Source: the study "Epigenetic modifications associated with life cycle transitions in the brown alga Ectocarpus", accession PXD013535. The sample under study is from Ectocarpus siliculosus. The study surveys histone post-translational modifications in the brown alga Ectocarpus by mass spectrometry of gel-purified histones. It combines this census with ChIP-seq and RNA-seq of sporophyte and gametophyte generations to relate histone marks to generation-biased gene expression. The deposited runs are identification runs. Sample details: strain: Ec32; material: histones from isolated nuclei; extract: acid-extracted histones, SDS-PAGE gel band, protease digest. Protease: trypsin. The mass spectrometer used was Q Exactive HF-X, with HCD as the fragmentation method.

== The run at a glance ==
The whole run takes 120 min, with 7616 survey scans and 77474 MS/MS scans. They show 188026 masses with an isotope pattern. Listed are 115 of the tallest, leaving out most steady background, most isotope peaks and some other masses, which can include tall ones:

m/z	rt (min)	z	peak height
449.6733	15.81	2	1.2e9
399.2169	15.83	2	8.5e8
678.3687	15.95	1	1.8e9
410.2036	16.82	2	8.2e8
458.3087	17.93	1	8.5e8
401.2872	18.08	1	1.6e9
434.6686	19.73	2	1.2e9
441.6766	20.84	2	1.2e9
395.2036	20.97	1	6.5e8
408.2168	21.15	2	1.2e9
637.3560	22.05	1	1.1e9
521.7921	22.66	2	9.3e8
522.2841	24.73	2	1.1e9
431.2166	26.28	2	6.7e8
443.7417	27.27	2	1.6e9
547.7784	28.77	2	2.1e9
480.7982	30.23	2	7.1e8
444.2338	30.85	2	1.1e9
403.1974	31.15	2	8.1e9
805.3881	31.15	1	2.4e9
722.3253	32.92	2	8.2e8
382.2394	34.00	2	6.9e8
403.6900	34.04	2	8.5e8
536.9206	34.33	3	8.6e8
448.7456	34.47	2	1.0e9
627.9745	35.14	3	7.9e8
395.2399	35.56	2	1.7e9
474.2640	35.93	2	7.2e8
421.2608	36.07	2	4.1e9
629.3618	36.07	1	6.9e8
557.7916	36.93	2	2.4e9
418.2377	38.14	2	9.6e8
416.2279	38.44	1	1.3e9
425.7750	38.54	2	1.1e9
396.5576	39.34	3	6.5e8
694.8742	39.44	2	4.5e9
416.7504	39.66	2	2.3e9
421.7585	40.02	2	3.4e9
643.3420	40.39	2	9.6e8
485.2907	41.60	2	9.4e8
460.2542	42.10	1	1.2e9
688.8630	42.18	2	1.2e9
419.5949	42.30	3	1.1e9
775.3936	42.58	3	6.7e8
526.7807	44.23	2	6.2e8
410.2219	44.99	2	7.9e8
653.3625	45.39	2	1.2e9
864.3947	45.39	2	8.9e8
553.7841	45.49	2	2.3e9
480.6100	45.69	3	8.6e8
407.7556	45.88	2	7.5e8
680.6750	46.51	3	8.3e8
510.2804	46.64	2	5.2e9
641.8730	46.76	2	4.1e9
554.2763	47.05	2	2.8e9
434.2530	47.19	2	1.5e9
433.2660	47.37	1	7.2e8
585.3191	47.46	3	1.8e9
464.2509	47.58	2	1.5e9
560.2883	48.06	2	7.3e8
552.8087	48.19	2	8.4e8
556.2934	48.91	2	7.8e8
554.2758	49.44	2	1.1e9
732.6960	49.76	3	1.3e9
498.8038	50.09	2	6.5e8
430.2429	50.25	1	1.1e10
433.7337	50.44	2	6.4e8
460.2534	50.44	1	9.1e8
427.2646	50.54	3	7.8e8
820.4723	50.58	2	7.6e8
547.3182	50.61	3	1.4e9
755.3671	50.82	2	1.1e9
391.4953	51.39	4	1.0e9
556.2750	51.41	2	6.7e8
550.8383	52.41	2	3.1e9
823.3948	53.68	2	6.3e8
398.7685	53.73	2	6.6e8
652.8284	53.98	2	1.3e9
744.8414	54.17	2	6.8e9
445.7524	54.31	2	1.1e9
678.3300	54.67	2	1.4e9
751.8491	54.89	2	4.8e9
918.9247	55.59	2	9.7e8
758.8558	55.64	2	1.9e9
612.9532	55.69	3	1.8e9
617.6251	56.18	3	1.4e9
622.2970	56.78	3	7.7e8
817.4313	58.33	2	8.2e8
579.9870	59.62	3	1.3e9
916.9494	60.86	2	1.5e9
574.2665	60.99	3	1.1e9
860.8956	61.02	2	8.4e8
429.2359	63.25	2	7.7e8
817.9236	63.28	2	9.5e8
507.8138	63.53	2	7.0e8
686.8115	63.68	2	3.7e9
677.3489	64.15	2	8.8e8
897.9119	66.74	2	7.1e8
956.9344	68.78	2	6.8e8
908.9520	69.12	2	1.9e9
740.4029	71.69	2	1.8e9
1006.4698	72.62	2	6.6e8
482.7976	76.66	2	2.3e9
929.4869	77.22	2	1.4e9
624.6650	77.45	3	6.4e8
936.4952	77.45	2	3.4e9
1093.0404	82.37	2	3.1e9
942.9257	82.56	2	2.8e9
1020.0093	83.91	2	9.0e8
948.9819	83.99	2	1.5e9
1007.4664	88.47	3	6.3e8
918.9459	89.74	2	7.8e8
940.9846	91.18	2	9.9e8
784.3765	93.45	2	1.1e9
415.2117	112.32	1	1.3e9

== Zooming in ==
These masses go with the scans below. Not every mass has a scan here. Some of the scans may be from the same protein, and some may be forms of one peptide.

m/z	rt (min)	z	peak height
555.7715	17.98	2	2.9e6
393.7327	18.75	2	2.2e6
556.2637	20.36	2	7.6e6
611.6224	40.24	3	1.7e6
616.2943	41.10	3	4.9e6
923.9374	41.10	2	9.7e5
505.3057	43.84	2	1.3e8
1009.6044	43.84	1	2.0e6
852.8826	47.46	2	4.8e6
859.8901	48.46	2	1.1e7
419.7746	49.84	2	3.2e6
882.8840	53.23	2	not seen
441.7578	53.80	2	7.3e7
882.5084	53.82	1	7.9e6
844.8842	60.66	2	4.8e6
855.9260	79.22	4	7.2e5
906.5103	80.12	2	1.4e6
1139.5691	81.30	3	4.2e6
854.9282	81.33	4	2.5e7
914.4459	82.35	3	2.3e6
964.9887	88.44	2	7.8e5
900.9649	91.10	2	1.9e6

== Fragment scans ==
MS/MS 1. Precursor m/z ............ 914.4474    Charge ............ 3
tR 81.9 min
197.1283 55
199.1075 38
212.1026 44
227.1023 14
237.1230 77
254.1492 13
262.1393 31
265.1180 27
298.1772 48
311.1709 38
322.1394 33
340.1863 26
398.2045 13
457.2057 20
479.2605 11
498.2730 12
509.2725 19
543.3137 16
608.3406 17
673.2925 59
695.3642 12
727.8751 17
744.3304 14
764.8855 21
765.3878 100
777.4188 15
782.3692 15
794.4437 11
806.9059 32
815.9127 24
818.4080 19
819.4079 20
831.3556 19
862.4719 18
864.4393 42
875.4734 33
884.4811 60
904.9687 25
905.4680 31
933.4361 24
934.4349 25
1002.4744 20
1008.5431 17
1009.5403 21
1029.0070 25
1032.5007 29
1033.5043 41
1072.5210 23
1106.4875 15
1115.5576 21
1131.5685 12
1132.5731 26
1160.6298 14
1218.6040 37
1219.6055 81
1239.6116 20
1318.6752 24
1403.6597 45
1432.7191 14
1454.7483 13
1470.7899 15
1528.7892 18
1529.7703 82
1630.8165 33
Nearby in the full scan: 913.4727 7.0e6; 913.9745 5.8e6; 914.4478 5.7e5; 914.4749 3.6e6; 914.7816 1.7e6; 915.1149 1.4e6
What it could be: {"TYGYLSPELWKPTVFQSAPYQEH": "90%"}
Protein: Small ribosomal subunit protein uS5 (Esi_0345_0012, D7FYI4)
What each peak is:
| m/z | ion |
|---|---|
| 673.2925 | y(5) |
| 744.3304 | y(6) |
| 831.3556 | y(7) |
| 1106.4875 | y(9) |
| 1403.6597 | y(12) |
| 1029.0070 | y(17)²⁺ |
| 1072.5210 | y(18)²⁺ |
| 265.1180 | b(2) |
| 322.1394 | b(3) |
| 782.3692 | b(7) |
| 237.1230 | a(2) |

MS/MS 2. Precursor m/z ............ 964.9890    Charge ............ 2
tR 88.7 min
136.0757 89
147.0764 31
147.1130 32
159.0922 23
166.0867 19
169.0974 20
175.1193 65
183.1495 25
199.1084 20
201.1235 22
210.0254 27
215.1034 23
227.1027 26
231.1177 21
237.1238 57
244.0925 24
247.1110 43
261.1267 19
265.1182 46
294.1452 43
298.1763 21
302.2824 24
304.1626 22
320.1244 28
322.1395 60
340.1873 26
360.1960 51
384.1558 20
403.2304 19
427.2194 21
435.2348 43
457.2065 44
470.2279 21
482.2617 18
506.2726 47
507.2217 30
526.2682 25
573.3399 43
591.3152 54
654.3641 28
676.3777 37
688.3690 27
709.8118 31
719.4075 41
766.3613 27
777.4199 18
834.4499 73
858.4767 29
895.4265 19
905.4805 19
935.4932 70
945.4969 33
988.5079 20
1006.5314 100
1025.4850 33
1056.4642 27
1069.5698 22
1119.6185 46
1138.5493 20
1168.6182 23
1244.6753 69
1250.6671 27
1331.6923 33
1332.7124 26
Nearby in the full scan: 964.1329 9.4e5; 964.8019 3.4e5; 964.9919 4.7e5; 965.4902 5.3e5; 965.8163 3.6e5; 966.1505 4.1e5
Relative to scan 1, this peptide measures about 812.36 Da lighter. Recurring here: scan 1's b(2) and b(3). Shifted by that mass: that scan's y(12) to 591.3152 (y(5) here).
What it could be: {"TYGYLSPELWKPTVFQ": "99%"}
Protein: Small ribosomal subunit protein uS5 (Esi_0345_0012, D7FYI4)
What each peak is:
| m/z | ion |
|---|---|
| 147.0764 | y(1) |
| 294.1452 | y(2) |
| 591.3152 | y(5) |
| 719.4075 | y(6) |
| 905.4805 | y(7) |
| 1244.6753 | y(10) |
| 1331.6923 | y(11) |
| 265.1182 | b(2) |
| 322.1395 | b(3) |
| 247.1110 | b(2)-H2O |
| 237.1238 | a(2) |
| 298.1763 | internal LSP |
| 340.1873 | internal PEL |
| 384.1558 | internal YGY |
| 427.2194 | internal LSPE |
| 526.2682 | internal PELW |
| 654.3641 | internal PELWK |
| 136.0757 | imm Y |
| 159.0922 | imm W |

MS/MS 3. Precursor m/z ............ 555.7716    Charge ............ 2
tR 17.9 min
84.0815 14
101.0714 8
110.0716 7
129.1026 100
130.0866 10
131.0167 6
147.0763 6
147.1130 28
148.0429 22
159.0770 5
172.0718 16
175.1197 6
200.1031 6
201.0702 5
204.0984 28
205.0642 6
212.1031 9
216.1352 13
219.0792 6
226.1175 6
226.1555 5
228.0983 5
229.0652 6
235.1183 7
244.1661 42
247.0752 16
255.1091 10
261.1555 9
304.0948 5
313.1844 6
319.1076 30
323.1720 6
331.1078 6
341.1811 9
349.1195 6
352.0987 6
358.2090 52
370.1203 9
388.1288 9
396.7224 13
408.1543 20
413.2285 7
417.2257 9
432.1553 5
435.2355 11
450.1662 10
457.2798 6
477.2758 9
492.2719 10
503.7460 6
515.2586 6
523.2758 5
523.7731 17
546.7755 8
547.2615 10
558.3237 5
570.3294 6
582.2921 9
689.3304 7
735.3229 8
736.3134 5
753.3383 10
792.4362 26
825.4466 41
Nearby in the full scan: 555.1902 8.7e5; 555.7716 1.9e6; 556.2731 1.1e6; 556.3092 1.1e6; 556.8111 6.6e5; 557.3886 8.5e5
What it could be: {"NGM[Oxidation]PHTVPNK": "99%"}
Protein: Small ribosomal subunit protein uS5 (Esi_0345_0012, D7FYI4)
What each peak is:
| m/z | ion |
|---|---|
| 147.1130 | y(1) |
| 261.1555 | y(2) |
| 358.2090 | y(3) |
| 457.2798 | y(4) |
| 558.3237 | y(5) |
| 792.4362 | y(7) |
| 396.7224 | y(7)²⁺ |
| 172.0718 | b(2) |
| 319.1076 | b(3) |
| 753.3383 | b(7) |
| 129.1026 | y(1)-H2O |
| 130.0866 | y(1)-NH3 |
| 341.1811 | y(3)-NH3 |
| 255.1091 | b(3)-CH4SO |
| 735.3229 | b(7)-H2O |
| 736.3134 | b(7)-NH3 |
| 523.7731 | parent-CH4SO²⁺ |
| 547.2615 | parent-NH3²⁺ |
| 435.2355 | internal PHTV |
| 84.0815 | imm K-NH3 |
| 110.0716 | imm H |

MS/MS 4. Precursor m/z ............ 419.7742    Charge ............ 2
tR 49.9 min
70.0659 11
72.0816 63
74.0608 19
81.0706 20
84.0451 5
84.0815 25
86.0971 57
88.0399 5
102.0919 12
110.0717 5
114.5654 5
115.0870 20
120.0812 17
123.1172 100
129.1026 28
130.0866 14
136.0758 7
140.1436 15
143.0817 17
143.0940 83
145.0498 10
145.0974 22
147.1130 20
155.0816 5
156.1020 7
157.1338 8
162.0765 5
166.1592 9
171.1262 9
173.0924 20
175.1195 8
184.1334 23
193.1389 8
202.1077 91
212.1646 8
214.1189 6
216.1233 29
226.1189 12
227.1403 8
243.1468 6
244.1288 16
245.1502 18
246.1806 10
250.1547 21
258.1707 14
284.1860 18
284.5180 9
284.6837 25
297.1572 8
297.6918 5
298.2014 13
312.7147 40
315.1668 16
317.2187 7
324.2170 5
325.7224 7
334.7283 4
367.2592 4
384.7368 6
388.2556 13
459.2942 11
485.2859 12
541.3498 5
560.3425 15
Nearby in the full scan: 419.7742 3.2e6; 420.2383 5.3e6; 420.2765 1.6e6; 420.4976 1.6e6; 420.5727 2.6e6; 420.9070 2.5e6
What it could be: no confident match
Some peaks fit a peptide that may have been co-isolated: AATALDGVTAAAVK/3 at m/z 420.24, with b(2) 143.0817, y(1) 147.1130, b(3) 244.1288, y(2) 246.1806, b(4) 315.1668, y(3) 317.2187, y(4) 388.2556, y(5) 459.2942, y(6) 560.3425

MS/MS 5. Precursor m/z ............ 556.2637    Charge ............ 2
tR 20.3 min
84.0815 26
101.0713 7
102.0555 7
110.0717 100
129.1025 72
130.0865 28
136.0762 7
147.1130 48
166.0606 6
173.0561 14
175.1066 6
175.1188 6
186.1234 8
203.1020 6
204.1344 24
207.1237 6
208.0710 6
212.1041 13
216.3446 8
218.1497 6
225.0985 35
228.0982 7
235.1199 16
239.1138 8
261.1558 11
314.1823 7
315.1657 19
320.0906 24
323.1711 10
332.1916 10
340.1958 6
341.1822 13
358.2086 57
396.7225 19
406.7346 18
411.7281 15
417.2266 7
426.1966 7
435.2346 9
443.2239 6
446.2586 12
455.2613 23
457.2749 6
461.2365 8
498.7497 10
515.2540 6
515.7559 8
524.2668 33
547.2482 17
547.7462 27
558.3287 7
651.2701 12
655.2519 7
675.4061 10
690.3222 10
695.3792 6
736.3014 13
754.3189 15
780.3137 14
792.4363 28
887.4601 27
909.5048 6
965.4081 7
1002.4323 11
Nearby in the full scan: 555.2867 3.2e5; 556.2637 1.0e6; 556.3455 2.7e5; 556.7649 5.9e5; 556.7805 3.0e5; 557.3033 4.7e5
Against scan 3, this peptide measures about 0.98 Da heavier. The peaks in common include that scan's y(1), y(2), y(3), y(4), y(5), y(7) and y(7)²⁺. Moved by the same mass: scan 3's b(2) to 173.0561, b(3) to 320.0906, b(7) to 754.3189.
What it could be: {"N[Deamidated]GM[Oxidation]PHTVPNK": "99%"}
Protein: Small ribosomal subunit protein uS5 (Esi_0345_0012, D7FYI4)
What each peak is:
| m/z | ion |
|---|---|
| 147.1130 | y(1) |
| 261.1558 | y(2) |
| 358.2086 | y(3) |
| 457.2749 | y(4) |
| 558.3287 | y(5) |
| 695.3792 | y(6) |
| 792.4363 | y(7) |
| 396.7225 | y(7)²⁺ |
| 498.7497 | y(9)²⁺ |
| 173.0561 | b(2) |
| 320.0906 | b(3) |
| 655.2519 | b(6) |
| 754.3189 | b(7) |
| 965.4081 | b(9) |
| 129.1025 | y(1)-H2O |
| 130.0865 | y(1)-NH3 |
| 340.1958 | y(3)-H2O |
| 341.1822 | y(3)-NH3 |
| 461.2365 | y(8)-H2O²⁺ |
| 690.3222 | b(7)-CH4SO |
| 736.3014 | b(7)-H2O |
| 524.2668 | parent-CH4SO²⁺ |
| 547.7462 | parent-NH3²⁺ |
| 207.1237 | internal PH-CO |
| 212.1041 | internal PN |
| 235.1199 | internal PH |
| 239.1138 | internal HT |
| 435.2346 | internal PHTV |
| 84.0815 | imm K-NH3 |
| 110.0717 | imm H |

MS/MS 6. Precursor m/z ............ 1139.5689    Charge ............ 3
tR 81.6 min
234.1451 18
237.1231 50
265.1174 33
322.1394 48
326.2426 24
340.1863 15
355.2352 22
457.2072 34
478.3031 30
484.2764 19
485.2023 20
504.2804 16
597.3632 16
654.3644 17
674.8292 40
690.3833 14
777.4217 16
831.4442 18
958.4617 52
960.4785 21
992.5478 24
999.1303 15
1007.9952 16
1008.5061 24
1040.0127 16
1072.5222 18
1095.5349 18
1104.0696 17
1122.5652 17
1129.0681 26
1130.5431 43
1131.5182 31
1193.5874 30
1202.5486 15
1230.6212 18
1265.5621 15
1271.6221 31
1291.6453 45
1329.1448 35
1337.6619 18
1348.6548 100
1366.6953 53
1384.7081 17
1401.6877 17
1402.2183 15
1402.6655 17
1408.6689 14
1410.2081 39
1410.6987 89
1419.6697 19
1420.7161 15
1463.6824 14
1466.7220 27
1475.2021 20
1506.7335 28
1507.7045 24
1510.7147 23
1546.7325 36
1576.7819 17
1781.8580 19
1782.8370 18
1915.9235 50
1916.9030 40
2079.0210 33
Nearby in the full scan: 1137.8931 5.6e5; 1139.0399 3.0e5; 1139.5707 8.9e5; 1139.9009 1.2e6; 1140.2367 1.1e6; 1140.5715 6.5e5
Against scan 1, this peptide measures about 675.36 Da heavier. Recurring here: scan 1's b(2) and b(3). Shifted by that mass: scan 1's y(5) to 1348.6548 (y(11) here), y(6) to 1419.6697 (y(12) here), y(7) to 1506.7335 (y(13) here), y(9) to 1781.8580 (y(15) here), y(12) to 2079.0210 (y(18) here).
What it could be: {"TYGYLSPELWKPTVFQSAPYQEHTDFLAK": "99%"}
Protein: Small ribosomal subunit protein uS5 (Esi_0345_0012, D7FYI4)
What each peak is:
| m/z | ion |
|---|---|
| 478.3031 | y(4) |
| 831.4442 | y(7) |
| 960.4785 | y(8) |
| 1348.6548 | y(11) |
| 674.8292 | y(11)²⁺ |
| 1419.6697 | y(12) |
| 1506.7335 | y(13) |
| 1781.8580 | y(15) |
| 2079.0210 | y(18) |
| 1040.0127 | y(18)²⁺ |
| 1104.0696 | y(19)²⁺ |
| 1366.6953 | y(23)²⁺ |
| 1410.2081 | y(24)²⁺ |
| 1466.7220 | y(25)²⁺ |
| 1576.7819 | y(27)²⁺ |
| 265.1174 | b(2) |
| 322.1394 | b(3) |
| 485.2023 | b(4) |
| 1401.6877 | y(12)-H2O |
| 1402.6655 | y(12)-NH3 |
| 1095.5349 | y(19)-NH3²⁺ |
| 237.1231 | a(2) |
| 457.2072 | a(4) |
| 340.1863 | internal PEL |
| 654.3644 | internal PELWK |
| 1410.6987 | y(24)²⁺+i |

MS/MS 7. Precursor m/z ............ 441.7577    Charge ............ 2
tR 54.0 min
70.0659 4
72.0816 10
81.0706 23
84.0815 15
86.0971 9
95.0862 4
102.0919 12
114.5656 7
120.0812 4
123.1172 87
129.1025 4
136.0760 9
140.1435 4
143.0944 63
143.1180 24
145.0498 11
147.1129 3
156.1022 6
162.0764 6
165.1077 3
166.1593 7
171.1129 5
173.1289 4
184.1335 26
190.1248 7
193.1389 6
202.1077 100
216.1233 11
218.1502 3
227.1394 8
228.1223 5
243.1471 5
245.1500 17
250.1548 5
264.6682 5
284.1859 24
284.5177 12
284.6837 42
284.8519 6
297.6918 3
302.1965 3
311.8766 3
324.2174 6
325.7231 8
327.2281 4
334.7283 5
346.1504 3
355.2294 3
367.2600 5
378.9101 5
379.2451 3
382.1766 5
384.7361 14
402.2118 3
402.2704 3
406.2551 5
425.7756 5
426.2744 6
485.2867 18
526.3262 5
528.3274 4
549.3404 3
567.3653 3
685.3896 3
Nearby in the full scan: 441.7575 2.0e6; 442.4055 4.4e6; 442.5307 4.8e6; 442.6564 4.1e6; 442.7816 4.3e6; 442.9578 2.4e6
What it could be: {"AVYFALAK": "90%"}
Protein: Small ribosomal subunit protein uS5 (Esi_0345_0012, D7FYI4)
What each peak is:
| m/z | ion |
|---|---|
| 147.1129 | y(1) |
| 218.1502 | y(2) |
| 402.2704 | y(4) |
| 549.3404 | y(5) |
| 171.1129 | b(2) |
| 129.1025 | y(1)-H2O |
| 143.1180 | a(2) |
| 72.0816 | imm V |
| 84.0815 | imm K-NH3 |
| 86.0971 | imm L/I |
| 120.0812 | imm F |
| 136.0760 | imm Y |

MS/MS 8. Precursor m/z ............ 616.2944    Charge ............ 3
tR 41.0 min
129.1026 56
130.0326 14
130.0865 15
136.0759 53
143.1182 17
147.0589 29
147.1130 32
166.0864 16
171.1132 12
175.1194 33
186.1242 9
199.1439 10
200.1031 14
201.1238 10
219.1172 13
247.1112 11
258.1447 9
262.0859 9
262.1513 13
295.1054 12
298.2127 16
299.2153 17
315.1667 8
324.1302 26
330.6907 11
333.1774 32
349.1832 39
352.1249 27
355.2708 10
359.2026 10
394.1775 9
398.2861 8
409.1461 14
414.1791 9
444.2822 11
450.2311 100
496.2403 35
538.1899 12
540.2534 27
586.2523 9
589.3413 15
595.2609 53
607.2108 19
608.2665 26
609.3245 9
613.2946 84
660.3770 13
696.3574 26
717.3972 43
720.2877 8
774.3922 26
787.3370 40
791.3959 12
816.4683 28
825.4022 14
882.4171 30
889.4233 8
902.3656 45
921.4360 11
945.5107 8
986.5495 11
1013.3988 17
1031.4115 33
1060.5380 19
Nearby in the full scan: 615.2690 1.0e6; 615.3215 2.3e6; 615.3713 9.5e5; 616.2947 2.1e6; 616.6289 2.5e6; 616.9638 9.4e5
What it could be: {"KLLSM[Oxidation]AGVEDC[Propionamide]YTSSR": "90%"}
Protein: Small ribosomal subunit protein uS5 (Esi_0345_0012, D7FYI4)
What each peak is:
| m/z | ion |
|---|---|
| 175.1194 | y(1) |
| 262.1513 | y(2) |
| 349.1832 | y(3) |
| 450.2311 | y(4) |
| 613.2946 | y(5) |
| 787.3370 | y(6) |
| 394.1775 | y(6)²⁺ |
| 902.3656 | y(7) |
| 1031.4115 | y(8) |
| 355.2708 | b(3) |
| 589.3413 | b(5) |
| 660.3770 | b(6) |
| 330.6907 | b(6)²⁺ |
| 717.3972 | b(7) |
| 359.2026 | b(7)²⁺ |
| 816.4683 | b(8) |
| 945.5107 | b(9) |
| 1060.5380 | b(10) |
| 1013.3988 | y(8)-H2O |
| 201.1238 | internal LS |
| 136.0759 | imm Y |

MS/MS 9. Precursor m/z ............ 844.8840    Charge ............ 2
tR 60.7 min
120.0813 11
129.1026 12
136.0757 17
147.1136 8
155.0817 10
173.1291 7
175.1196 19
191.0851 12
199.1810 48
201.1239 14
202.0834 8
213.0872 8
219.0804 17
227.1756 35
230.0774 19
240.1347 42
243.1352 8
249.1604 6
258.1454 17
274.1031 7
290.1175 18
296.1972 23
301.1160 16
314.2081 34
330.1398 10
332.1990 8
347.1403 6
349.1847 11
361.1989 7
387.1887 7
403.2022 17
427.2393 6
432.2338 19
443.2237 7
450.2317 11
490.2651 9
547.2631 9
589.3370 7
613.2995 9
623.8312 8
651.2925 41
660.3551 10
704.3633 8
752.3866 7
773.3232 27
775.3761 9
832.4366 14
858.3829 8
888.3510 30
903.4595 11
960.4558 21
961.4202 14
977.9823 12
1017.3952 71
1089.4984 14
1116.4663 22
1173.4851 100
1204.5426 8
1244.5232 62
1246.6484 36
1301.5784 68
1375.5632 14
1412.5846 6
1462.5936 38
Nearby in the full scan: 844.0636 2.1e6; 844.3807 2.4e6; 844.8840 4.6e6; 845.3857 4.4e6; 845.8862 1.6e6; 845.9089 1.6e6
Against scan 8, this peptide measures about 158.11 Da lighter. The peaks in common include scan 8's y(1), y(3), y(4) and y(5).
What it could be: {"LLSMAGVEDC[Carbamidomethyl]YTSSR": "99%"}
Protein: Small ribosomal subunit protein uS5 (Esi_0345_0012, D7FYI4)
What each peak is:
| m/z | ion |
|---|---|
| 175.1196 | y(1) |
| 349.1847 | y(3) |
| 450.2317 | y(4) |
| 613.2995 | y(5) |
| 773.3232 | y(6) |
| 888.3510 | y(7) |
| 1017.3952 | y(8) |
| 1116.4663 | y(9) |
| 1173.4851 | y(10) |
| 1244.5232 | y(11) |
| 1375.5632 | y(12) |
| 1462.5936 | y(13) |
| 227.1756 | b(2) |
| 314.2081 | b(3) |
| 296.1972 | b(3)-H2O |
| 427.2393 | b(4)-H2O |
| 199.1810 | a(2) |
| 191.0851 | internal SM-CO |
| 219.0804 | internal SM |
| 290.1175 | internal SMA |
| 347.1403 | internal SMAG |
| 403.2022 | internal LSMA |
| 136.0757 | imm Y |
Another precursor seems to contribute: LSGGQPANFLDVGGGATK/2 at m/z 844.93, with y(1) 147.1136, b(2) 201.1239, b(3) 258.1454, b(5) 443.2237, y(6) 490.2651, y(8) 704.3633, y(13) 1246.6484

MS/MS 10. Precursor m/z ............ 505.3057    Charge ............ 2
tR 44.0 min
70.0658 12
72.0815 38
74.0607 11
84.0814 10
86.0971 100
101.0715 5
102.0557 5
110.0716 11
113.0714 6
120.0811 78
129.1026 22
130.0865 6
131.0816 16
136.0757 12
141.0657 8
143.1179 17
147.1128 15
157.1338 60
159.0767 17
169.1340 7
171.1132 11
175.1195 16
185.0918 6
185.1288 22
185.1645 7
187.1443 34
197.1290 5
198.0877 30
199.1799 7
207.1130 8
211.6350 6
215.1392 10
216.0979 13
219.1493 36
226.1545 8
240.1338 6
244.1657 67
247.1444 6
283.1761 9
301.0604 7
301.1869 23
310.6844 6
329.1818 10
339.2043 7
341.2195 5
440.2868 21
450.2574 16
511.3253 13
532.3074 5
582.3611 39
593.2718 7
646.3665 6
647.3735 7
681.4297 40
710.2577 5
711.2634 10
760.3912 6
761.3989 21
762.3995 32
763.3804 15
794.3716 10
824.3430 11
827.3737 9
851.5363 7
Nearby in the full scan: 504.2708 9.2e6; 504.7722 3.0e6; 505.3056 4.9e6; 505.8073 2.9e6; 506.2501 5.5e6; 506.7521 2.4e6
What it could be: {"GTGLVAAPVPK": "99%"}
Protein: Small ribosomal subunit protein uS5 (Esi_0345_0012, D7FYI4)
What each peak is:
| m/z | ion |
|---|---|
| 147.1128 | y(1) |
| 244.1657 | y(2) |
| 440.2868 | y(4) |
| 511.3253 | y(5) |
| 582.3611 | y(6) |
| 681.4297 | y(7) |
| 341.2195 | y(7)²⁺ |
| 851.5363 | y(9) |
| 159.0767 | b(2) |
| 216.0979 | b(3) |
| 329.1818 | b(4) |
| 129.1026 | y(1)-H2O |
| 130.0865 | y(1)-NH3 |
| 226.1545 | y(2)-H2O |
| 141.0657 | b(2)-H2O |
| 198.0877 | b(3)-H2O |
| 131.0816 | a(2) |
| 301.1869 | a(4) |
| 143.1179 | internal GL-CO |
| 169.1340 | internal PV-CO |
| 171.1132 | internal GL |
| 197.1290 | internal PV |
| 240.1338 | internal AAP |
| 339.2043 | internal VAAP |
| 70.0658 | imm P |
| 72.0815 | imm V |
| 74.0607 | imm T |
| 84.0814 | imm K-NH3 |
| 86.0971 | imm L/I |

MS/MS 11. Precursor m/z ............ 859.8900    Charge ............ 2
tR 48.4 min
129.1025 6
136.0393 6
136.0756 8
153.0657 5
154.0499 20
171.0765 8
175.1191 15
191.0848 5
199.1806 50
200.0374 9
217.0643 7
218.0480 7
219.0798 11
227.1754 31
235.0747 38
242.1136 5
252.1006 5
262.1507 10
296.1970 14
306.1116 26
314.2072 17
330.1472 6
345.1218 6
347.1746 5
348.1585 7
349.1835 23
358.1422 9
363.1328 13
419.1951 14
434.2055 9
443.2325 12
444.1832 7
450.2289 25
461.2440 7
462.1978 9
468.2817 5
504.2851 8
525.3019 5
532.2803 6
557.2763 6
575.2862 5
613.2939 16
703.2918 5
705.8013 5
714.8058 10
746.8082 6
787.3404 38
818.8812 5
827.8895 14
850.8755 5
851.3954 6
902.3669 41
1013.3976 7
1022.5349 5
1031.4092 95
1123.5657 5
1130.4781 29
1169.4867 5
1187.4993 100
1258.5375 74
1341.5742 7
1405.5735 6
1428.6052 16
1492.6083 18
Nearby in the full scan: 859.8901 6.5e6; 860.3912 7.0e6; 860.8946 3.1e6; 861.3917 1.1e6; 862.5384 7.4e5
Relative to scan 8, the neutral mass is about 128.10 Da lighter. Shared peaks include that scan's y(1), y(2), y(3), y(4), y(5), y(6), y(7) and y(8). Moved by the same mass: that scan's b(3) to 227.1754 (b(2) here), b(5) to 461.2440 (b(4) here), b(6) to 532.2803 (b(5) here).
What it could be: {"LLSM[Oxidation]AGVEDC[Propionamide]YTSSR": "90%"}
Protein: Small ribosomal subunit protein uS5 (Esi_0345_0012, D7FYI4)
What each peak is:
| m/z | ion |
|---|---|
| 175.1191 | y(1) |
| 262.1507 | y(2) |
| 349.1835 | y(3) |
| 450.2289 | y(4) |
| 613.2939 | y(5) |
| 787.3404 | y(6) |
| 902.3669 | y(7) |
| 1031.4092 | y(8) |
| 1130.4781 | y(9) |
| 1187.4993 | y(10) |
| 1258.5375 | y(11) |
| 1405.5735 | y(12) |
| 703.2918 | y(12)²⁺ |
| 1492.6083 | y(13) |
| 746.8082 | y(13)²⁺ |
| 227.1754 | b(2) |
| 314.2072 | b(3) |
| 461.2440 | b(4) |
| 532.2803 | b(5) |
| 1013.3976 | y(8)-H2O |
| 1169.4867 | y(10)-H2O |
| 1341.5742 | y(12)-CH4SO |
| 1428.6052 | y(13)-CH4SO |
| 714.8058 | y(13)-CH4SO²⁺ |
| 296.1970 | b(3)-H2O |
| 443.2325 | b(4)-H2O |
| 468.2817 | b(5)-CH4SO |
| 525.3019 | b(6)-CH4SO |
| 199.1806 | a(2) |
| 504.2851 | a(5) |
| 827.8895 | parent-CH4SO²⁺ |
| 191.0848 | internal M[Oxidation]A-CO |
| 217.0643 | internal SM[Oxidation]-H2O |
| 219.0798 | internal M[Oxidation]A |
| 235.0747 | internal SM[Oxidation] |
| 306.1116 | internal SM[Oxidation]A |
| 330.1472 | internal LSM[Oxidation]-H2O |
| 348.1585 | internal LSM[Oxidation] |
| 363.1328 | internal SM[Oxidation]AG |
| 419.1951 | internal LSM[Oxidation]A |
| 136.0756 | imm Y |

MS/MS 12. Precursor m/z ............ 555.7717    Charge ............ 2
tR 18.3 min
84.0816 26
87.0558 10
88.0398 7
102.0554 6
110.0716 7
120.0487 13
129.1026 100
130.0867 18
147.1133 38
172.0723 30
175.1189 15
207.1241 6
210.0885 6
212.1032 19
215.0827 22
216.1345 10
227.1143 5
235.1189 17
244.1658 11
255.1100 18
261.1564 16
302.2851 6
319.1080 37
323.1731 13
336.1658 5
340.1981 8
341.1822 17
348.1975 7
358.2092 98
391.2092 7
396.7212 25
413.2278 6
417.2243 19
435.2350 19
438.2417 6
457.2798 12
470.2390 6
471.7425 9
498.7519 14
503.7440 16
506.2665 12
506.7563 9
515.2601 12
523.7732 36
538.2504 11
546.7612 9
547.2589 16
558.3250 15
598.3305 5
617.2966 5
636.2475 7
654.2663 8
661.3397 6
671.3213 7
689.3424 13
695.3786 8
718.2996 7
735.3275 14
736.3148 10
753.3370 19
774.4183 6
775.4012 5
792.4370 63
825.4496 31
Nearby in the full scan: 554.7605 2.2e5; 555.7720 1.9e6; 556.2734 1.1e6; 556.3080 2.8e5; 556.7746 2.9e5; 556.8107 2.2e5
Same precursor as scan 3 and at about the same time. The peaks in common include scan 3's b(7), y(1), y(2), y(3), y(4), y(5), y(7) and y(7)²⁺.
What it could be: {"NGM[Oxidation]PHTVPNK": "99%"}
Protein: Small ribosomal subunit protein uS5 (Esi_0345_0012, D7FYI4)
What each peak is:
| m/z | ion |
|---|---|
| 147.1133 | y(1) |
| 261.1564 | y(2) |
| 358.2092 | y(3) |
| 457.2798 | y(4) |
| 558.3250 | y(5) |
| 695.3786 | y(6) |
| 348.1975 | y(6)²⁺ |
| 792.4370 | y(7) |
| 396.7212 | y(7)²⁺ |
| 470.2390 | y(8)²⁺ |
| 498.7519 | y(9)²⁺ |
| 172.0723 | b(2) |
| 319.1080 | b(3) |
| 654.2663 | b(6) |
| 753.3370 | b(7) |
| 129.1026 | y(1)-H2O |
| 130.0867 | y(1)-NH3 |
| 340.1981 | y(3)-H2O |
| 341.1822 | y(3)-NH3 |
| 774.4183 | y(7)-H2O |
| 438.2417 | y(8)-CH4SO²⁺ |
| 255.1100 | b(3)-CH4SO |
| 689.3424 | b(7)-CH4SO |
| 735.3275 | b(7)-H2O |
| 736.3148 | b(7)-NH3 |
| 87.0558 | a(1) |
| 523.7732 | parent-CH4SO²⁺ |
| 546.7612 | parent-H2O²⁺ |
| 547.2589 | parent-NH3²⁺ |
| 207.1241 | internal PH-CO |
| 212.1032 | internal PN |
| 235.1189 | internal PH |
| 336.1658 | internal PHT |
| 435.2350 | internal PHTV |
| 84.0816 | imm K-NH3 |
| 110.0716 | imm H |

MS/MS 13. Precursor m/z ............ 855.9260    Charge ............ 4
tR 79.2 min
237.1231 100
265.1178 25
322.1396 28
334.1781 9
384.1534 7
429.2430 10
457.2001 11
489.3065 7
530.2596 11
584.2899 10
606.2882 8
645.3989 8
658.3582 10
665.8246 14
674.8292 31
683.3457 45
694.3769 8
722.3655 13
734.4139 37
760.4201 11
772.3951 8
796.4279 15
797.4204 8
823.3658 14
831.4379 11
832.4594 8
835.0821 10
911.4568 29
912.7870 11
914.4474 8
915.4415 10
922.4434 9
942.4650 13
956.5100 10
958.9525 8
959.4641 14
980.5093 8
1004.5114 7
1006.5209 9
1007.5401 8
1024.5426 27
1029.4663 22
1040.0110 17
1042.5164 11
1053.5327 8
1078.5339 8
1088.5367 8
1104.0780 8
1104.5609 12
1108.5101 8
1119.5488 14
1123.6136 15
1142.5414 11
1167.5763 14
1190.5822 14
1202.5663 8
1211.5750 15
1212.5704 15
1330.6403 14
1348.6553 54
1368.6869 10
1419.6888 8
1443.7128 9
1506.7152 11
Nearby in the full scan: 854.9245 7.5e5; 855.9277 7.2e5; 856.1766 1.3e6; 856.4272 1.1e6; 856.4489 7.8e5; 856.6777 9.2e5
What it could be: {"TYGYLSPELW[Trp->Kynurenin]KPTVFQSAPYQEHTDFLAK": "35%", "none of these": "65%"}
Protein: Small ribosomal subunit protein uS5 (Esi_0345_0012, D7FYI4), if the peptide is right
What each peak is:
| m/z | ion |
|---|---|
| 694.3769 | y(6) |
| 831.4379 | y(7) |
| 1088.5367 | y(9) |
| 1348.6553 | y(11) |
| 674.8292 | y(11)²⁺ |
| 1419.6888 | y(12) |
| 1506.7152 | y(13) |
| 1040.0110 | y(18)²⁺ |
| 1368.6869 | y(23)²⁺ |
| 912.7870 | y(23)³⁺ |
| 265.1178 | b(2) |
| 322.1396 | b(3) |
| 942.4650 | y(8)-H2O |
| 1330.6403 | y(11)-H2O |
| 665.8246 | y(11)-H2O²⁺ |
| 1190.5822 | y(20)-NH3²⁺ |
| 237.1231 | a(2) |
| 334.1781 | internal GYL |
| 384.1534 | internal YGY |
| 530.2596 | internal PELW[Trp->Kynurenin] |
| 658.3582 | internal PELW[Trp->Kynurenin]K |

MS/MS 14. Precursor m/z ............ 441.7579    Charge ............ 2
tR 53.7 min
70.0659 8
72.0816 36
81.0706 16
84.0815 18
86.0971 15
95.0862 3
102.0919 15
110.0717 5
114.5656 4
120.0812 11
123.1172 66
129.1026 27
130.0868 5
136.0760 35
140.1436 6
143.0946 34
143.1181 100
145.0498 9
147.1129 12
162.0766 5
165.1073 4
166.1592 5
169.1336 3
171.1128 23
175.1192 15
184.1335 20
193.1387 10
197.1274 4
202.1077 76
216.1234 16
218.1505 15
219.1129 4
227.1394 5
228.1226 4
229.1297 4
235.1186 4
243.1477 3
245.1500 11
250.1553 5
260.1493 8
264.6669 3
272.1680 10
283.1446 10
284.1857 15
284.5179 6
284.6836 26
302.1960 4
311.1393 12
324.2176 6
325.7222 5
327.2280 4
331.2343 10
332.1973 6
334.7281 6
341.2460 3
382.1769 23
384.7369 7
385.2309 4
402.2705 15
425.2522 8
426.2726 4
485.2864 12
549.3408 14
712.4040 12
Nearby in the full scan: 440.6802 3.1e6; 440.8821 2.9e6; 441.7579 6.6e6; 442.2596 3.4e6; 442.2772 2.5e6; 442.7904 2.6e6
The same precursor as scan 7 and at about the same time. The peaks in common include that scan's b(2), y(1), y(2), y(4) and y(5).
What it could be: {"AVYFALAK": "99%"}
Protein: Small ribosomal subunit protein uS5 (Esi_0345_0012, D7FYI4)
What each peak is:
| m/z | ion |
|---|---|
| 147.1129 | y(1) |
| 218.1505 | y(2) |
| 331.2343 | y(3) |
| 402.2705 | y(4) |
| 549.3408 | y(5) |
| 712.4040 | y(6) |
| 171.1128 | b(2) |
| 129.1026 | y(1)-H2O |
| 130.0868 | y(1)-NH3 |
| 143.1181 | a(2) |
| 332.1973 | internal FAL |
| 382.1769 | internal YFA |
| 72.0816 | imm V |
| 84.0815 | imm K-NH3 |
| 86.0971 | imm L/I |
| 120.0812 | imm F |
| 136.0760 | imm Y |

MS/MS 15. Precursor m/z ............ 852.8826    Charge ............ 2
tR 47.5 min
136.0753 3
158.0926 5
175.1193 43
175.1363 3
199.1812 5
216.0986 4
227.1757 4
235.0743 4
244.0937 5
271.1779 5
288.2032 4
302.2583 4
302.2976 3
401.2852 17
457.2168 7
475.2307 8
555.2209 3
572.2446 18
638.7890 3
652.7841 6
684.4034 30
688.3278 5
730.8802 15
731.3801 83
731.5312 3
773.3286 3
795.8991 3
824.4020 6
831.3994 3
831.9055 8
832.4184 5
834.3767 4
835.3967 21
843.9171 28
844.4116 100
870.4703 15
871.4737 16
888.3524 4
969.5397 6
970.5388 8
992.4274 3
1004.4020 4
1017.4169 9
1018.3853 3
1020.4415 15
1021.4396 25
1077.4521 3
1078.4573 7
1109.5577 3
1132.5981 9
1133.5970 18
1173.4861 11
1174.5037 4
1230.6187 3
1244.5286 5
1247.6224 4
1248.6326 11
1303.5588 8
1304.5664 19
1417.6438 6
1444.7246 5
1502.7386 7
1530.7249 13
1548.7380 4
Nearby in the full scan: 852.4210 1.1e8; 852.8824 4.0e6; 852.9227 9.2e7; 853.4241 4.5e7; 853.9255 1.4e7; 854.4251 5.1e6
Relative to scan 11, the neutral mass is about 14.01 Da lighter. Shared peaks include that scan's b(2) and y(1). Moved by the same mass: that scan's y(6) to 773.3286, y(7) to 888.3524, y(10) to 1173.4861, y(11) to 1244.5286.
What it could be: {"LLSM[Oxidation]AGVEDC[Carbamidomethyl]YTSSR": "90%"}
Protein: Small ribosomal subunit protein uS5 (Esi_0345_0012, D7FYI4)
What each peak is:
| m/z | ion |
|---|---|
| 175.1193 | y(1) |
| 773.3286 | y(6) |
| 888.3524 | y(7) |
| 1173.4861 | y(10) |
| 1244.5286 | y(11) |
| 227.1757 | b(2) |
| 158.0926 | y(1)-NH3 |
| 199.1812 | a(2) |
| 136.0753 | imm Y |
Another precursor seems to contribute: NEGRDYVGEGPEILR/2 at m/z 852.42, with b(2) 244.0937, y(2) 288.2032, y(3) 401.2852, b(4) 457.2168, b(5) 572.2446, y(6) 684.4034, b(7) 834.3767, y(8) 870.4703, y(9) 969.5397, b(9) 1020.4415, y(10) 1132.5981, y(11) 1247.6224, b(12) 1303.5588

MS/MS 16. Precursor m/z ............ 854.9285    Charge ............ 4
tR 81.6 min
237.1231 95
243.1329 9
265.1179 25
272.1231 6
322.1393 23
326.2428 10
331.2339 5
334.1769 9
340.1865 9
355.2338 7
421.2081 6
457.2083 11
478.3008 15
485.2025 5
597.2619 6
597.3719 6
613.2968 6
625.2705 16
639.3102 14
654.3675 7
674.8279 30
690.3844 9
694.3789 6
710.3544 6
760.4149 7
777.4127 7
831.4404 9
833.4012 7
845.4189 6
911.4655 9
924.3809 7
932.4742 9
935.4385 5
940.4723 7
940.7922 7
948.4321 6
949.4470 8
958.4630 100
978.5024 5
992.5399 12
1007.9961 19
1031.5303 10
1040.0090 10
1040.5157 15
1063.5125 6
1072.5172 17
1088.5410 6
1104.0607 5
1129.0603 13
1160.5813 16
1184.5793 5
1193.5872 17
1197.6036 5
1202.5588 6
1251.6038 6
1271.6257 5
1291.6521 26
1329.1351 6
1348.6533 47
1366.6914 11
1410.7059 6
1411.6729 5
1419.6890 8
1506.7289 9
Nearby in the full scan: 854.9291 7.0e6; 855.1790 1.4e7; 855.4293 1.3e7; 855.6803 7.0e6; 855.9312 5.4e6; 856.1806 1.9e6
The same neutral mass as scan 6, at another charge and at about the same time. Recurring here: that scan's y(7), y(11), y(11)²⁺, y(12), y(13), y(18)²⁺, y(19)²⁺ and y(23)²⁺.
What it could be: {"TYGYLSPELWKPTVFQSAPYQEHTDFLAK": "99%"}
Protein: Small ribosomal subunit protein uS5 (Esi_0345_0012, D7FYI4)
What each peak is:
| m/z | ion |
|---|---|
| 331.2339 | y(3) |
| 478.3008 | y(4) |
| 694.3789 | y(6) |
| 831.4404 | y(7) |
| 1088.5410 | y(9) |
| 1251.6038 | y(10) |
| 1348.6533 | y(11) |
| 674.8279 | y(11)²⁺ |
| 1419.6890 | y(12) |
| 710.3544 | y(12)²⁺ |
| 1506.7289 | y(13) |
| 1040.0090 | y(18)²⁺ |
| 1104.0607 | y(19)²⁺ |
| 1366.6914 | y(23)²⁺ |
| 911.4655 | y(23)³⁺ |
| 940.4723 | y(24)³⁺ |
| 265.1179 | b(2) |
| 322.1393 | b(3) |
| 485.2025 | b(4) |
| 237.1231 | a(2) |
| 457.2083 | a(4) |
| 243.1329 | internal EL |
| 334.1769 | internal GYL |
| 340.1865 | internal PEL |
| 421.2081 | internal GYLS |
| 1040.5157 | y(18)²⁺+i |

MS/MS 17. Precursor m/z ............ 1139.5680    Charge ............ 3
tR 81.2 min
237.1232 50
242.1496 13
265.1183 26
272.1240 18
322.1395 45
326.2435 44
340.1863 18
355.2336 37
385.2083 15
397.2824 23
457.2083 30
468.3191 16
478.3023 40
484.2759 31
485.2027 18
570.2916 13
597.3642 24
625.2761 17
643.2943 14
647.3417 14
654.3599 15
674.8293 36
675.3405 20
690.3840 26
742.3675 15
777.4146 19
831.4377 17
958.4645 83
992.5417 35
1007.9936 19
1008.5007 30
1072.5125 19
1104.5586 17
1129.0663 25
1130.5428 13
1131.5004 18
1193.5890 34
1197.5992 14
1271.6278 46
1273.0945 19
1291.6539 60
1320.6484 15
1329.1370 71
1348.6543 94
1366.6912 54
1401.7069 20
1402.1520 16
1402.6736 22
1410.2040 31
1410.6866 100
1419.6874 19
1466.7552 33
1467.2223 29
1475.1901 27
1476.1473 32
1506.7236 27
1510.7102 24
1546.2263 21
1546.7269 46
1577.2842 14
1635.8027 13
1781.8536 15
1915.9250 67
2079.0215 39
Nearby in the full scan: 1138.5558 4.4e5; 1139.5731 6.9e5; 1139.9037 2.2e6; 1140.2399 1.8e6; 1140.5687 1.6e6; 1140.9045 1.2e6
Same precursor as scan 6 and at about the same time. Recurring here: scan 6's y(11), y(11)²⁺, y(12), y(13), y(15), y(18), y(23)²⁺ and y(24)²⁺.
What it could be: {"TYGYLSPELWKPTVFQSAPYQEHTDFLAK": "70%", "VLIAAEYNGVELEVPEFNHPSDSKSPDFLAK with an M+1 precursor": "15%"}
More than one peptide fits the precursor and some of the fragments.
Protein: Small ribosomal subunit protein uS5 (Esi_0345_0012, D7FYI4), if the peptide is right
What each peak is (best match):
| m/z | ion |
|---|---|
| 478.3023 | y(4) |
| 831.4377 | y(7) |
| 1348.6543 | y(11) |
| 674.8293 | y(11)²⁺ |
| 1419.6874 | y(12) |
| 1506.7236 | y(13) |
| 1781.8536 | y(15) |
| 2079.0215 | y(18) |
| 1366.6912 | y(23)²⁺ |
| 1410.2040 | y(24)²⁺ |
| 1466.7552 | y(25)²⁺ |
| 265.1183 | b(2) |
| 322.1395 | b(3) |
| 485.2027 | b(4) |
| 1635.8027 | b(28)²⁺ |
| 1402.6736 | y(12)-NH3 |
| 237.1232 | a(2) |
| 457.2083 | a(4) |
| 340.1863 | internal PEL |
| 654.3599 | internal PELWK |

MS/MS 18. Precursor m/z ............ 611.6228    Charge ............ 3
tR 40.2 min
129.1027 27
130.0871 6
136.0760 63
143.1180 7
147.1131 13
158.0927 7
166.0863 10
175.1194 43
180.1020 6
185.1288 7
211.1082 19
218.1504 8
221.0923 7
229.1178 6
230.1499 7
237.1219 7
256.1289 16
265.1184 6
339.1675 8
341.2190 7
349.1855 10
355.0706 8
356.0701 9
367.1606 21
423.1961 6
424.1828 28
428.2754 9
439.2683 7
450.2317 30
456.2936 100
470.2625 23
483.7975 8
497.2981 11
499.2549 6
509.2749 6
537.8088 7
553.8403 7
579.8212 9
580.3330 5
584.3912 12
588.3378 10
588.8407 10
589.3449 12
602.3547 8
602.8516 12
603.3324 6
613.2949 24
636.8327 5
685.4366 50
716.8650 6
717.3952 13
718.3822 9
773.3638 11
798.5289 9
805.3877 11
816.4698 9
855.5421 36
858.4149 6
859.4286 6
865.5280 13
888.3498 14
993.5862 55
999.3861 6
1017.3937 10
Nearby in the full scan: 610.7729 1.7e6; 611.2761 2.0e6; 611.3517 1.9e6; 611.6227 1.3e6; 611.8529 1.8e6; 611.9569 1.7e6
Against scan 8, this peptide measures about 14.01 Da lighter. Recurring here: scan 8's b(5), b(7), b(8), y(1), y(3), y(4) and y(5). Moved by the same mass: scan 8's y(7) to 888.3498, y(8) to 1017.3937.
What it could be: {"KLLSM[Oxidation]AGVEDC[Carbamidomethyl]YTSSR": "99%"}
Protein: Small ribosomal subunit protein uS5 (Esi_0345_0012, D7FYI4)
What each peak is:
| m/z | ion |
|---|---|
| 175.1194 | y(1) |
| 349.1855 | y(3) |
| 450.2317 | y(4) |
| 613.2949 | y(5) |
| 888.3498 | y(7) |
| 1017.3937 | y(8) |
| 589.3449 | b(5) |
| 717.3952 | b(7) |
| 816.4698 | b(8) |
| 158.0927 | y(1)-NH3 |
| 999.3861 | y(8)-H2O |
| 136.0760 | imm Y |

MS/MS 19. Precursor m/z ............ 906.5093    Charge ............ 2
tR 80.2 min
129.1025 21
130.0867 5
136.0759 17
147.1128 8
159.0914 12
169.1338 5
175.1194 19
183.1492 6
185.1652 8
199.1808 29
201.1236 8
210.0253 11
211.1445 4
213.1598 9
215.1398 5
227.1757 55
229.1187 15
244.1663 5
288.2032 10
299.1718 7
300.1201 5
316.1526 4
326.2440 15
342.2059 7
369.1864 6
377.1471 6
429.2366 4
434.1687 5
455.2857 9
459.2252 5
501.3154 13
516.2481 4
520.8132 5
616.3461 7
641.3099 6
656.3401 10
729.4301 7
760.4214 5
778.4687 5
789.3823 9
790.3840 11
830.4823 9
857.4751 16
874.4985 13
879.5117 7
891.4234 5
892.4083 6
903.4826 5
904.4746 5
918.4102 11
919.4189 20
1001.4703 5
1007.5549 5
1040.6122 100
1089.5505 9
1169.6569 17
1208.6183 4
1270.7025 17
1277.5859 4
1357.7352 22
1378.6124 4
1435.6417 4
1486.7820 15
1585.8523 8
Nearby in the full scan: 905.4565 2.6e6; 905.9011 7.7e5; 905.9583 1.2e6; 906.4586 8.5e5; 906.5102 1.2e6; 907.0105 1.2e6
What it could be: {"ILVESTEPLTLDNVIR": "99%"}
Protein: Uncharacterized protein (Esi_0155_0055, D8LG22)
What each peak is:
| m/z | ion |
|---|---|
| 175.1194 | y(1) |
| 288.2032 | y(2) |
| 501.3154 | y(4) |
| 616.3461 | y(5) |
| 729.4301 | y(6) |
| 830.4823 | y(7) |
| 1040.6122 | y(9) |
| 520.8132 | y(9)²⁺ |
| 1169.6569 | y(10) |
| 1270.7025 | y(11) |
| 1357.7352 | y(12) |
| 1486.7820 | y(13) |
| 1585.8523 | y(14) |
| 227.1757 | b(2) |
| 326.2440 | b(3) |
| 455.2857 | b(4) |
| 199.1808 | a(2) |
| 183.1492 | internal PL-CO |
| 185.1652 | internal LV-CO |
| 201.1236 | internal VE-CO |
| 211.1445 | internal PL |
| 213.1598 | internal LV |
| 215.1398 | internal LT |
| 229.1187 | internal VE |
| 316.1526 | internal VES |
| 342.2059 | internal LVE |
| 429.2366 | internal LVES |

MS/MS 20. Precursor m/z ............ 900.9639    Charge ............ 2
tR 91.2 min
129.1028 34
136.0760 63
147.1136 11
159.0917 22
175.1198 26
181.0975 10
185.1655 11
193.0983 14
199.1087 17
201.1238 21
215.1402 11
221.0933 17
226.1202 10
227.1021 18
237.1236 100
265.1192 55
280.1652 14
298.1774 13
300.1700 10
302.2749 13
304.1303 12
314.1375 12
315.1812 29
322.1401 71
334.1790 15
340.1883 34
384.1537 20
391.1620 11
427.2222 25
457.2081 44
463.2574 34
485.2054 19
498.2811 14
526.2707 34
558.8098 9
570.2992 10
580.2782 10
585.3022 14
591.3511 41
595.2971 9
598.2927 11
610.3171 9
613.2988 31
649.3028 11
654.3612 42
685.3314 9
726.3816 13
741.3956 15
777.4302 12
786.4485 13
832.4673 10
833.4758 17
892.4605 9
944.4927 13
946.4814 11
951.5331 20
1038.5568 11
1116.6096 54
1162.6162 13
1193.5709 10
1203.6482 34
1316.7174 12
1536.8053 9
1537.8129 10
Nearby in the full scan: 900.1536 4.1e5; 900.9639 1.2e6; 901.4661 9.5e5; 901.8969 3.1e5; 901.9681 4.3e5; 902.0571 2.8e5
Relative to scan 2, the neutral mass is about 128.05 Da lighter. Shared peaks include scan 2's b(2) and b(3). Moved by the same mass: scan 2's y(5) to 463.2574 (y(4) here), y(6) to 591.3511 (y(5) here), y(7) to 777.4302 (y(6) here), y(10) to 1116.6096 (y(9) here), y(11) to 1203.6482 (y(10) here).
What it could be: {"TYGYLSPELWKPTVF": "99%"}
Protein: Small ribosomal subunit protein uS5 (Esi_0345_0012, D7FYI4)
What each peak is:
| m/z | ion |
|---|---|
| 463.2574 | y(4) |
| 591.3511 | y(5) |
| 777.4302 | y(6) |
| 1116.6096 | y(9) |
| 558.8098 | y(9)²⁺ |
| 1203.6482 | y(10) |
| 1316.7174 | y(11) |
| 1536.8053 | y(13) |
| 265.1192 | b(2) |
| 322.1401 | b(3) |
| 485.2054 | b(4) |
| 598.2927 | b(5) |
| 304.1303 | b(3)-H2O |
| 580.2782 | b(5)-H2O |
| 237.1236 | a(2) |
| 457.2081 | a(4) |
| 892.4605 | parent-NH3²⁺ |
| 181.0975 | internal PT-H2O |
| 193.0983 | internal YG-CO |
| 199.1087 | internal PT |
| 201.1238 | internal LS |
| 221.0933 | internal YG |
| 227.1021 | internal PE |
| 280.1652 | internal LSP-H2O |
| 298.1774 | internal LSP |
| 300.1700 | internal LW |
| 314.1375 | internal SPE |
| 315.1812 | internal WK |
| 334.1790 | internal GYL |
| 340.1883 | internal PEL |
| 384.1537 | internal YGY |
| 427.2222 | internal LSPE |
| 526.2707 | internal PELW |
| 654.3612 | internal PELWK |
| 136.0760 | imm Y |
| 159.0917 | imm W |
| 1537.8129 | y(13)+i |

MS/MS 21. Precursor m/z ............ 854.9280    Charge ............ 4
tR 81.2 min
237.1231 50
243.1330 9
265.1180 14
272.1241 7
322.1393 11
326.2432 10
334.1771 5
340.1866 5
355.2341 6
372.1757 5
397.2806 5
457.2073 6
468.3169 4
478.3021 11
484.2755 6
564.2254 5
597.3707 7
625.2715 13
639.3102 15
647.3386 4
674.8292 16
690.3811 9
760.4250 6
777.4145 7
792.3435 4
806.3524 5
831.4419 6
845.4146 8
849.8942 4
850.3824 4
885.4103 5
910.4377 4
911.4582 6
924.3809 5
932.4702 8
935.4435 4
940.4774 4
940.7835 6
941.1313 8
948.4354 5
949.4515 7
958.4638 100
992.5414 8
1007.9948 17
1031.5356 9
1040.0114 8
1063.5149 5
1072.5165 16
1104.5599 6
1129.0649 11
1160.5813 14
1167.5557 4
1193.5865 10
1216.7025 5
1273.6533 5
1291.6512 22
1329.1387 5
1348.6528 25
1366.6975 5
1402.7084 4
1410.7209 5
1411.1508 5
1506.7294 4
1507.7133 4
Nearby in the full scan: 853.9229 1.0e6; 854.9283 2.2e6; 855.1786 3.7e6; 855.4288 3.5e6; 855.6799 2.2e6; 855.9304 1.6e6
What it could be: {"VLIAAEYNGVELEVPEFNHPSDSKSPDFLAK with an M+1 precursor": "90%"}
Protein: Eukaryotic elongation factor-1 B gamma (EEF1Bgamma, D7G6C4)
What each peak is:
| m/z | ion |
|---|---|
| 478.3021 | y(4) |
| 690.3811 | y(6) |
| 777.4145 | y(7) |
| 992.5414 | y(9) |
| 1291.6512 | y(12) |
| 845.4146 | y(15)²⁺ |
| 958.4638 | y(17)²⁺ |
| 639.3102 | y(17)³⁺ |
| 1007.9948 | y(18)²⁺ |
| 1072.5165 | y(19)²⁺ |
| 1129.0649 | y(20)²⁺ |
| 1193.5865 | y(21)²⁺ |
| 326.2432 | b(3) |
| 397.2806 | b(4) |
| 468.3169 | b(5) |
| 760.4250 | b(7) |
| 949.4515 | y(17)-H2O²⁺ |
| 1063.5149 | y(19)-H2O²⁺ |
| 243.1330 | internal EL |
| 272.1241 | internal AAE |
| 372.1757 | internal ELE |
| 625.2715 | internal PEFNH |

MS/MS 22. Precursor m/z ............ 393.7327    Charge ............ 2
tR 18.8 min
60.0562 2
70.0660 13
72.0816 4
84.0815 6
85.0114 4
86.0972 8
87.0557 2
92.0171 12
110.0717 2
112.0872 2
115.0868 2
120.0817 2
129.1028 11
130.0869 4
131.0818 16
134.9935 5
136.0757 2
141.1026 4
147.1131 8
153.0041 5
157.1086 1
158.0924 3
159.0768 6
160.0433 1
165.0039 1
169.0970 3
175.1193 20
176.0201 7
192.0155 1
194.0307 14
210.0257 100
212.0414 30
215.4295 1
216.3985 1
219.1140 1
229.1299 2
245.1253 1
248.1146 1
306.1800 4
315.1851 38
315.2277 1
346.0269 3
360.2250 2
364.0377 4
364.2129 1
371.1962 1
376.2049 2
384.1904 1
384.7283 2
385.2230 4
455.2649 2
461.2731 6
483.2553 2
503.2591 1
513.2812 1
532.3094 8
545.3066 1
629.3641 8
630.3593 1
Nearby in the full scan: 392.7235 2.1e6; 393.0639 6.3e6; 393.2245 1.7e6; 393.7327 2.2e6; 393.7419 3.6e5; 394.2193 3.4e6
What it could be: {"RGVEAVR": "45%", "none of these": "55%"}
What each peak is:
| m/z | ion |
|---|---|
| 175.1193 | y(1) |
| 630.3593 | y(6) |
| 513.2812 | b(5) |
| 157.1086 | y(1)-H2O |
| 158.0924 | y(1)-NH3 |
| 384.7283 | parent-H2O²⁺ |
| 385.2230 | parent-NH3²⁺ |
| 72.0816 | imm V |
| 112.0872 | imm R-NH3 |

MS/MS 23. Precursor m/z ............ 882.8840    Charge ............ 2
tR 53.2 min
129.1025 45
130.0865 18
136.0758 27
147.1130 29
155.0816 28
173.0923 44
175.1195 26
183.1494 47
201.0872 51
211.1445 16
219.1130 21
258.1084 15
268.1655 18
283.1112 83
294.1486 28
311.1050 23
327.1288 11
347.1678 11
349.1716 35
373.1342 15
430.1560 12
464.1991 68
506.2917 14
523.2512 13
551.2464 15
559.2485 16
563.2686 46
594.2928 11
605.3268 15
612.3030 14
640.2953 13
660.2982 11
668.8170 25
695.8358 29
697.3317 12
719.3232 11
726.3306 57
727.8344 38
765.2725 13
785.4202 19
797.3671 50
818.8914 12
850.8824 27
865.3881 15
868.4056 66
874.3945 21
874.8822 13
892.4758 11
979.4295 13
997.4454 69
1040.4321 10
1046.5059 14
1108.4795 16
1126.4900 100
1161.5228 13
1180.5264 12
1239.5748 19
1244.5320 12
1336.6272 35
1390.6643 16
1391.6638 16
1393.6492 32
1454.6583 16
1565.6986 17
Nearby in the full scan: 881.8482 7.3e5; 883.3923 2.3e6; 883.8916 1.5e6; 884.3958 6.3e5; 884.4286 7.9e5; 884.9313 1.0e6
What it could be: no reliable match

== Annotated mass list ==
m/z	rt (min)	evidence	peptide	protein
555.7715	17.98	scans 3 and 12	NGM[Oxidation]PHTVPNK	Small ribosomal subunit protein uS5 (D7FYI4)
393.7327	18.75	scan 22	RGVEAVR (only a guess)	-
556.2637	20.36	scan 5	N[Deamidated]GM[Oxidation]PHTVPNK	Small ribosomal subunit protein uS5 (D7FYI4)
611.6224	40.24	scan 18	KLLSM[Oxidation]AGVEDC[Carbamidomethyl]YTSSR	Small ribosomal subunit protein uS5 (D7FYI4)
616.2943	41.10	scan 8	KLLSM[Oxidation]AGVEDC[Propionamide]YTSSR	Small ribosomal subunit protein uS5 (D7FYI4)
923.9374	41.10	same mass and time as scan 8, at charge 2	KLLSM[Oxidation]AGVEDC[Propionamide]YTSSR	Small ribosomal subunit protein uS5 (D7FYI4)
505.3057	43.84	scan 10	GTGLVAAPVPK	Small ribosomal subunit protein uS5 (D7FYI4)
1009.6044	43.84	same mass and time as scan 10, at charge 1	GTGLVAAPVPK	Small ribosomal subunit protein uS5 (D7FYI4)
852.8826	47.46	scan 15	LLSM[Oxidation]AGVEDC[Carbamidomethyl]YTSSR	Small ribosomal subunit protein uS5 (D7FYI4)
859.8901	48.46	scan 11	LLSM[Oxidation]AGVEDC[Propionamide]YTSSR	Small ribosomal subunit protein uS5 (D7FYI4)
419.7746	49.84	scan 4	unassigned	-
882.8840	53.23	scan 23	unassigned	-
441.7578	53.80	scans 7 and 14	AVYFALAK	Small ribosomal subunit protein uS5 (D7FYI4)
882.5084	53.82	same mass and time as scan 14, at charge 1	AVYFALAK	Small ribosomal subunit protein uS5 (D7FYI4)
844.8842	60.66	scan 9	LLSMAGVEDC[Carbamidomethyl]YTSSR	Small ribosomal subunit protein uS5 (D7FYI4)
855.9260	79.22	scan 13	TYGYLSPELW[Trp->Kynurenin]KPTVFQSAPYQEHTDFLAK (only a guess)	Small ribosomal subunit protein uS5 (D7FYI4), if the peptide is right
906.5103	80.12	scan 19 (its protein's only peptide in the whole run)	ILVESTEPLTLDNVIR	Uncharacterized protein (D8LG22) (rests on one peptide)
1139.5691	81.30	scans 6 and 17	TYGYLSPELWKPTVFQSAPYQEHTDFLAK	Small ribosomal subunit protein uS5 (D7FYI4)
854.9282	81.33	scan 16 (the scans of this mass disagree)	TYGYLSPELWKPTVFQSAPYQEHTDFLAK	Small ribosomal subunit protein uS5 (D7FYI4)
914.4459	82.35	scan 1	TYGYLSPELWKPTVFQSAPYQEH	Small ribosomal subunit protein uS5 (D7FYI4)
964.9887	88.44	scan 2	TYGYLSPELWKPTVFQ	Small ribosomal subunit protein uS5 (D7FYI4)
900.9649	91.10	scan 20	TYGYLSPELWKPTVF	Small ribosomal subunit protein uS5 (D7FYI4)

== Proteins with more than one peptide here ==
- Scans 1, 2, 3, 5, 6, 7, 8, 9, 10, 11, 12, 14, 15, 16, 18 and 20: 9 peptides of Small ribosomal subunit protein uS5 (Esi_0345_0012, D7FYI4). These scans cover residues 171-180, 198-224 and 236-272 of its 281 residues. Scans 13 and 17 may belong here too.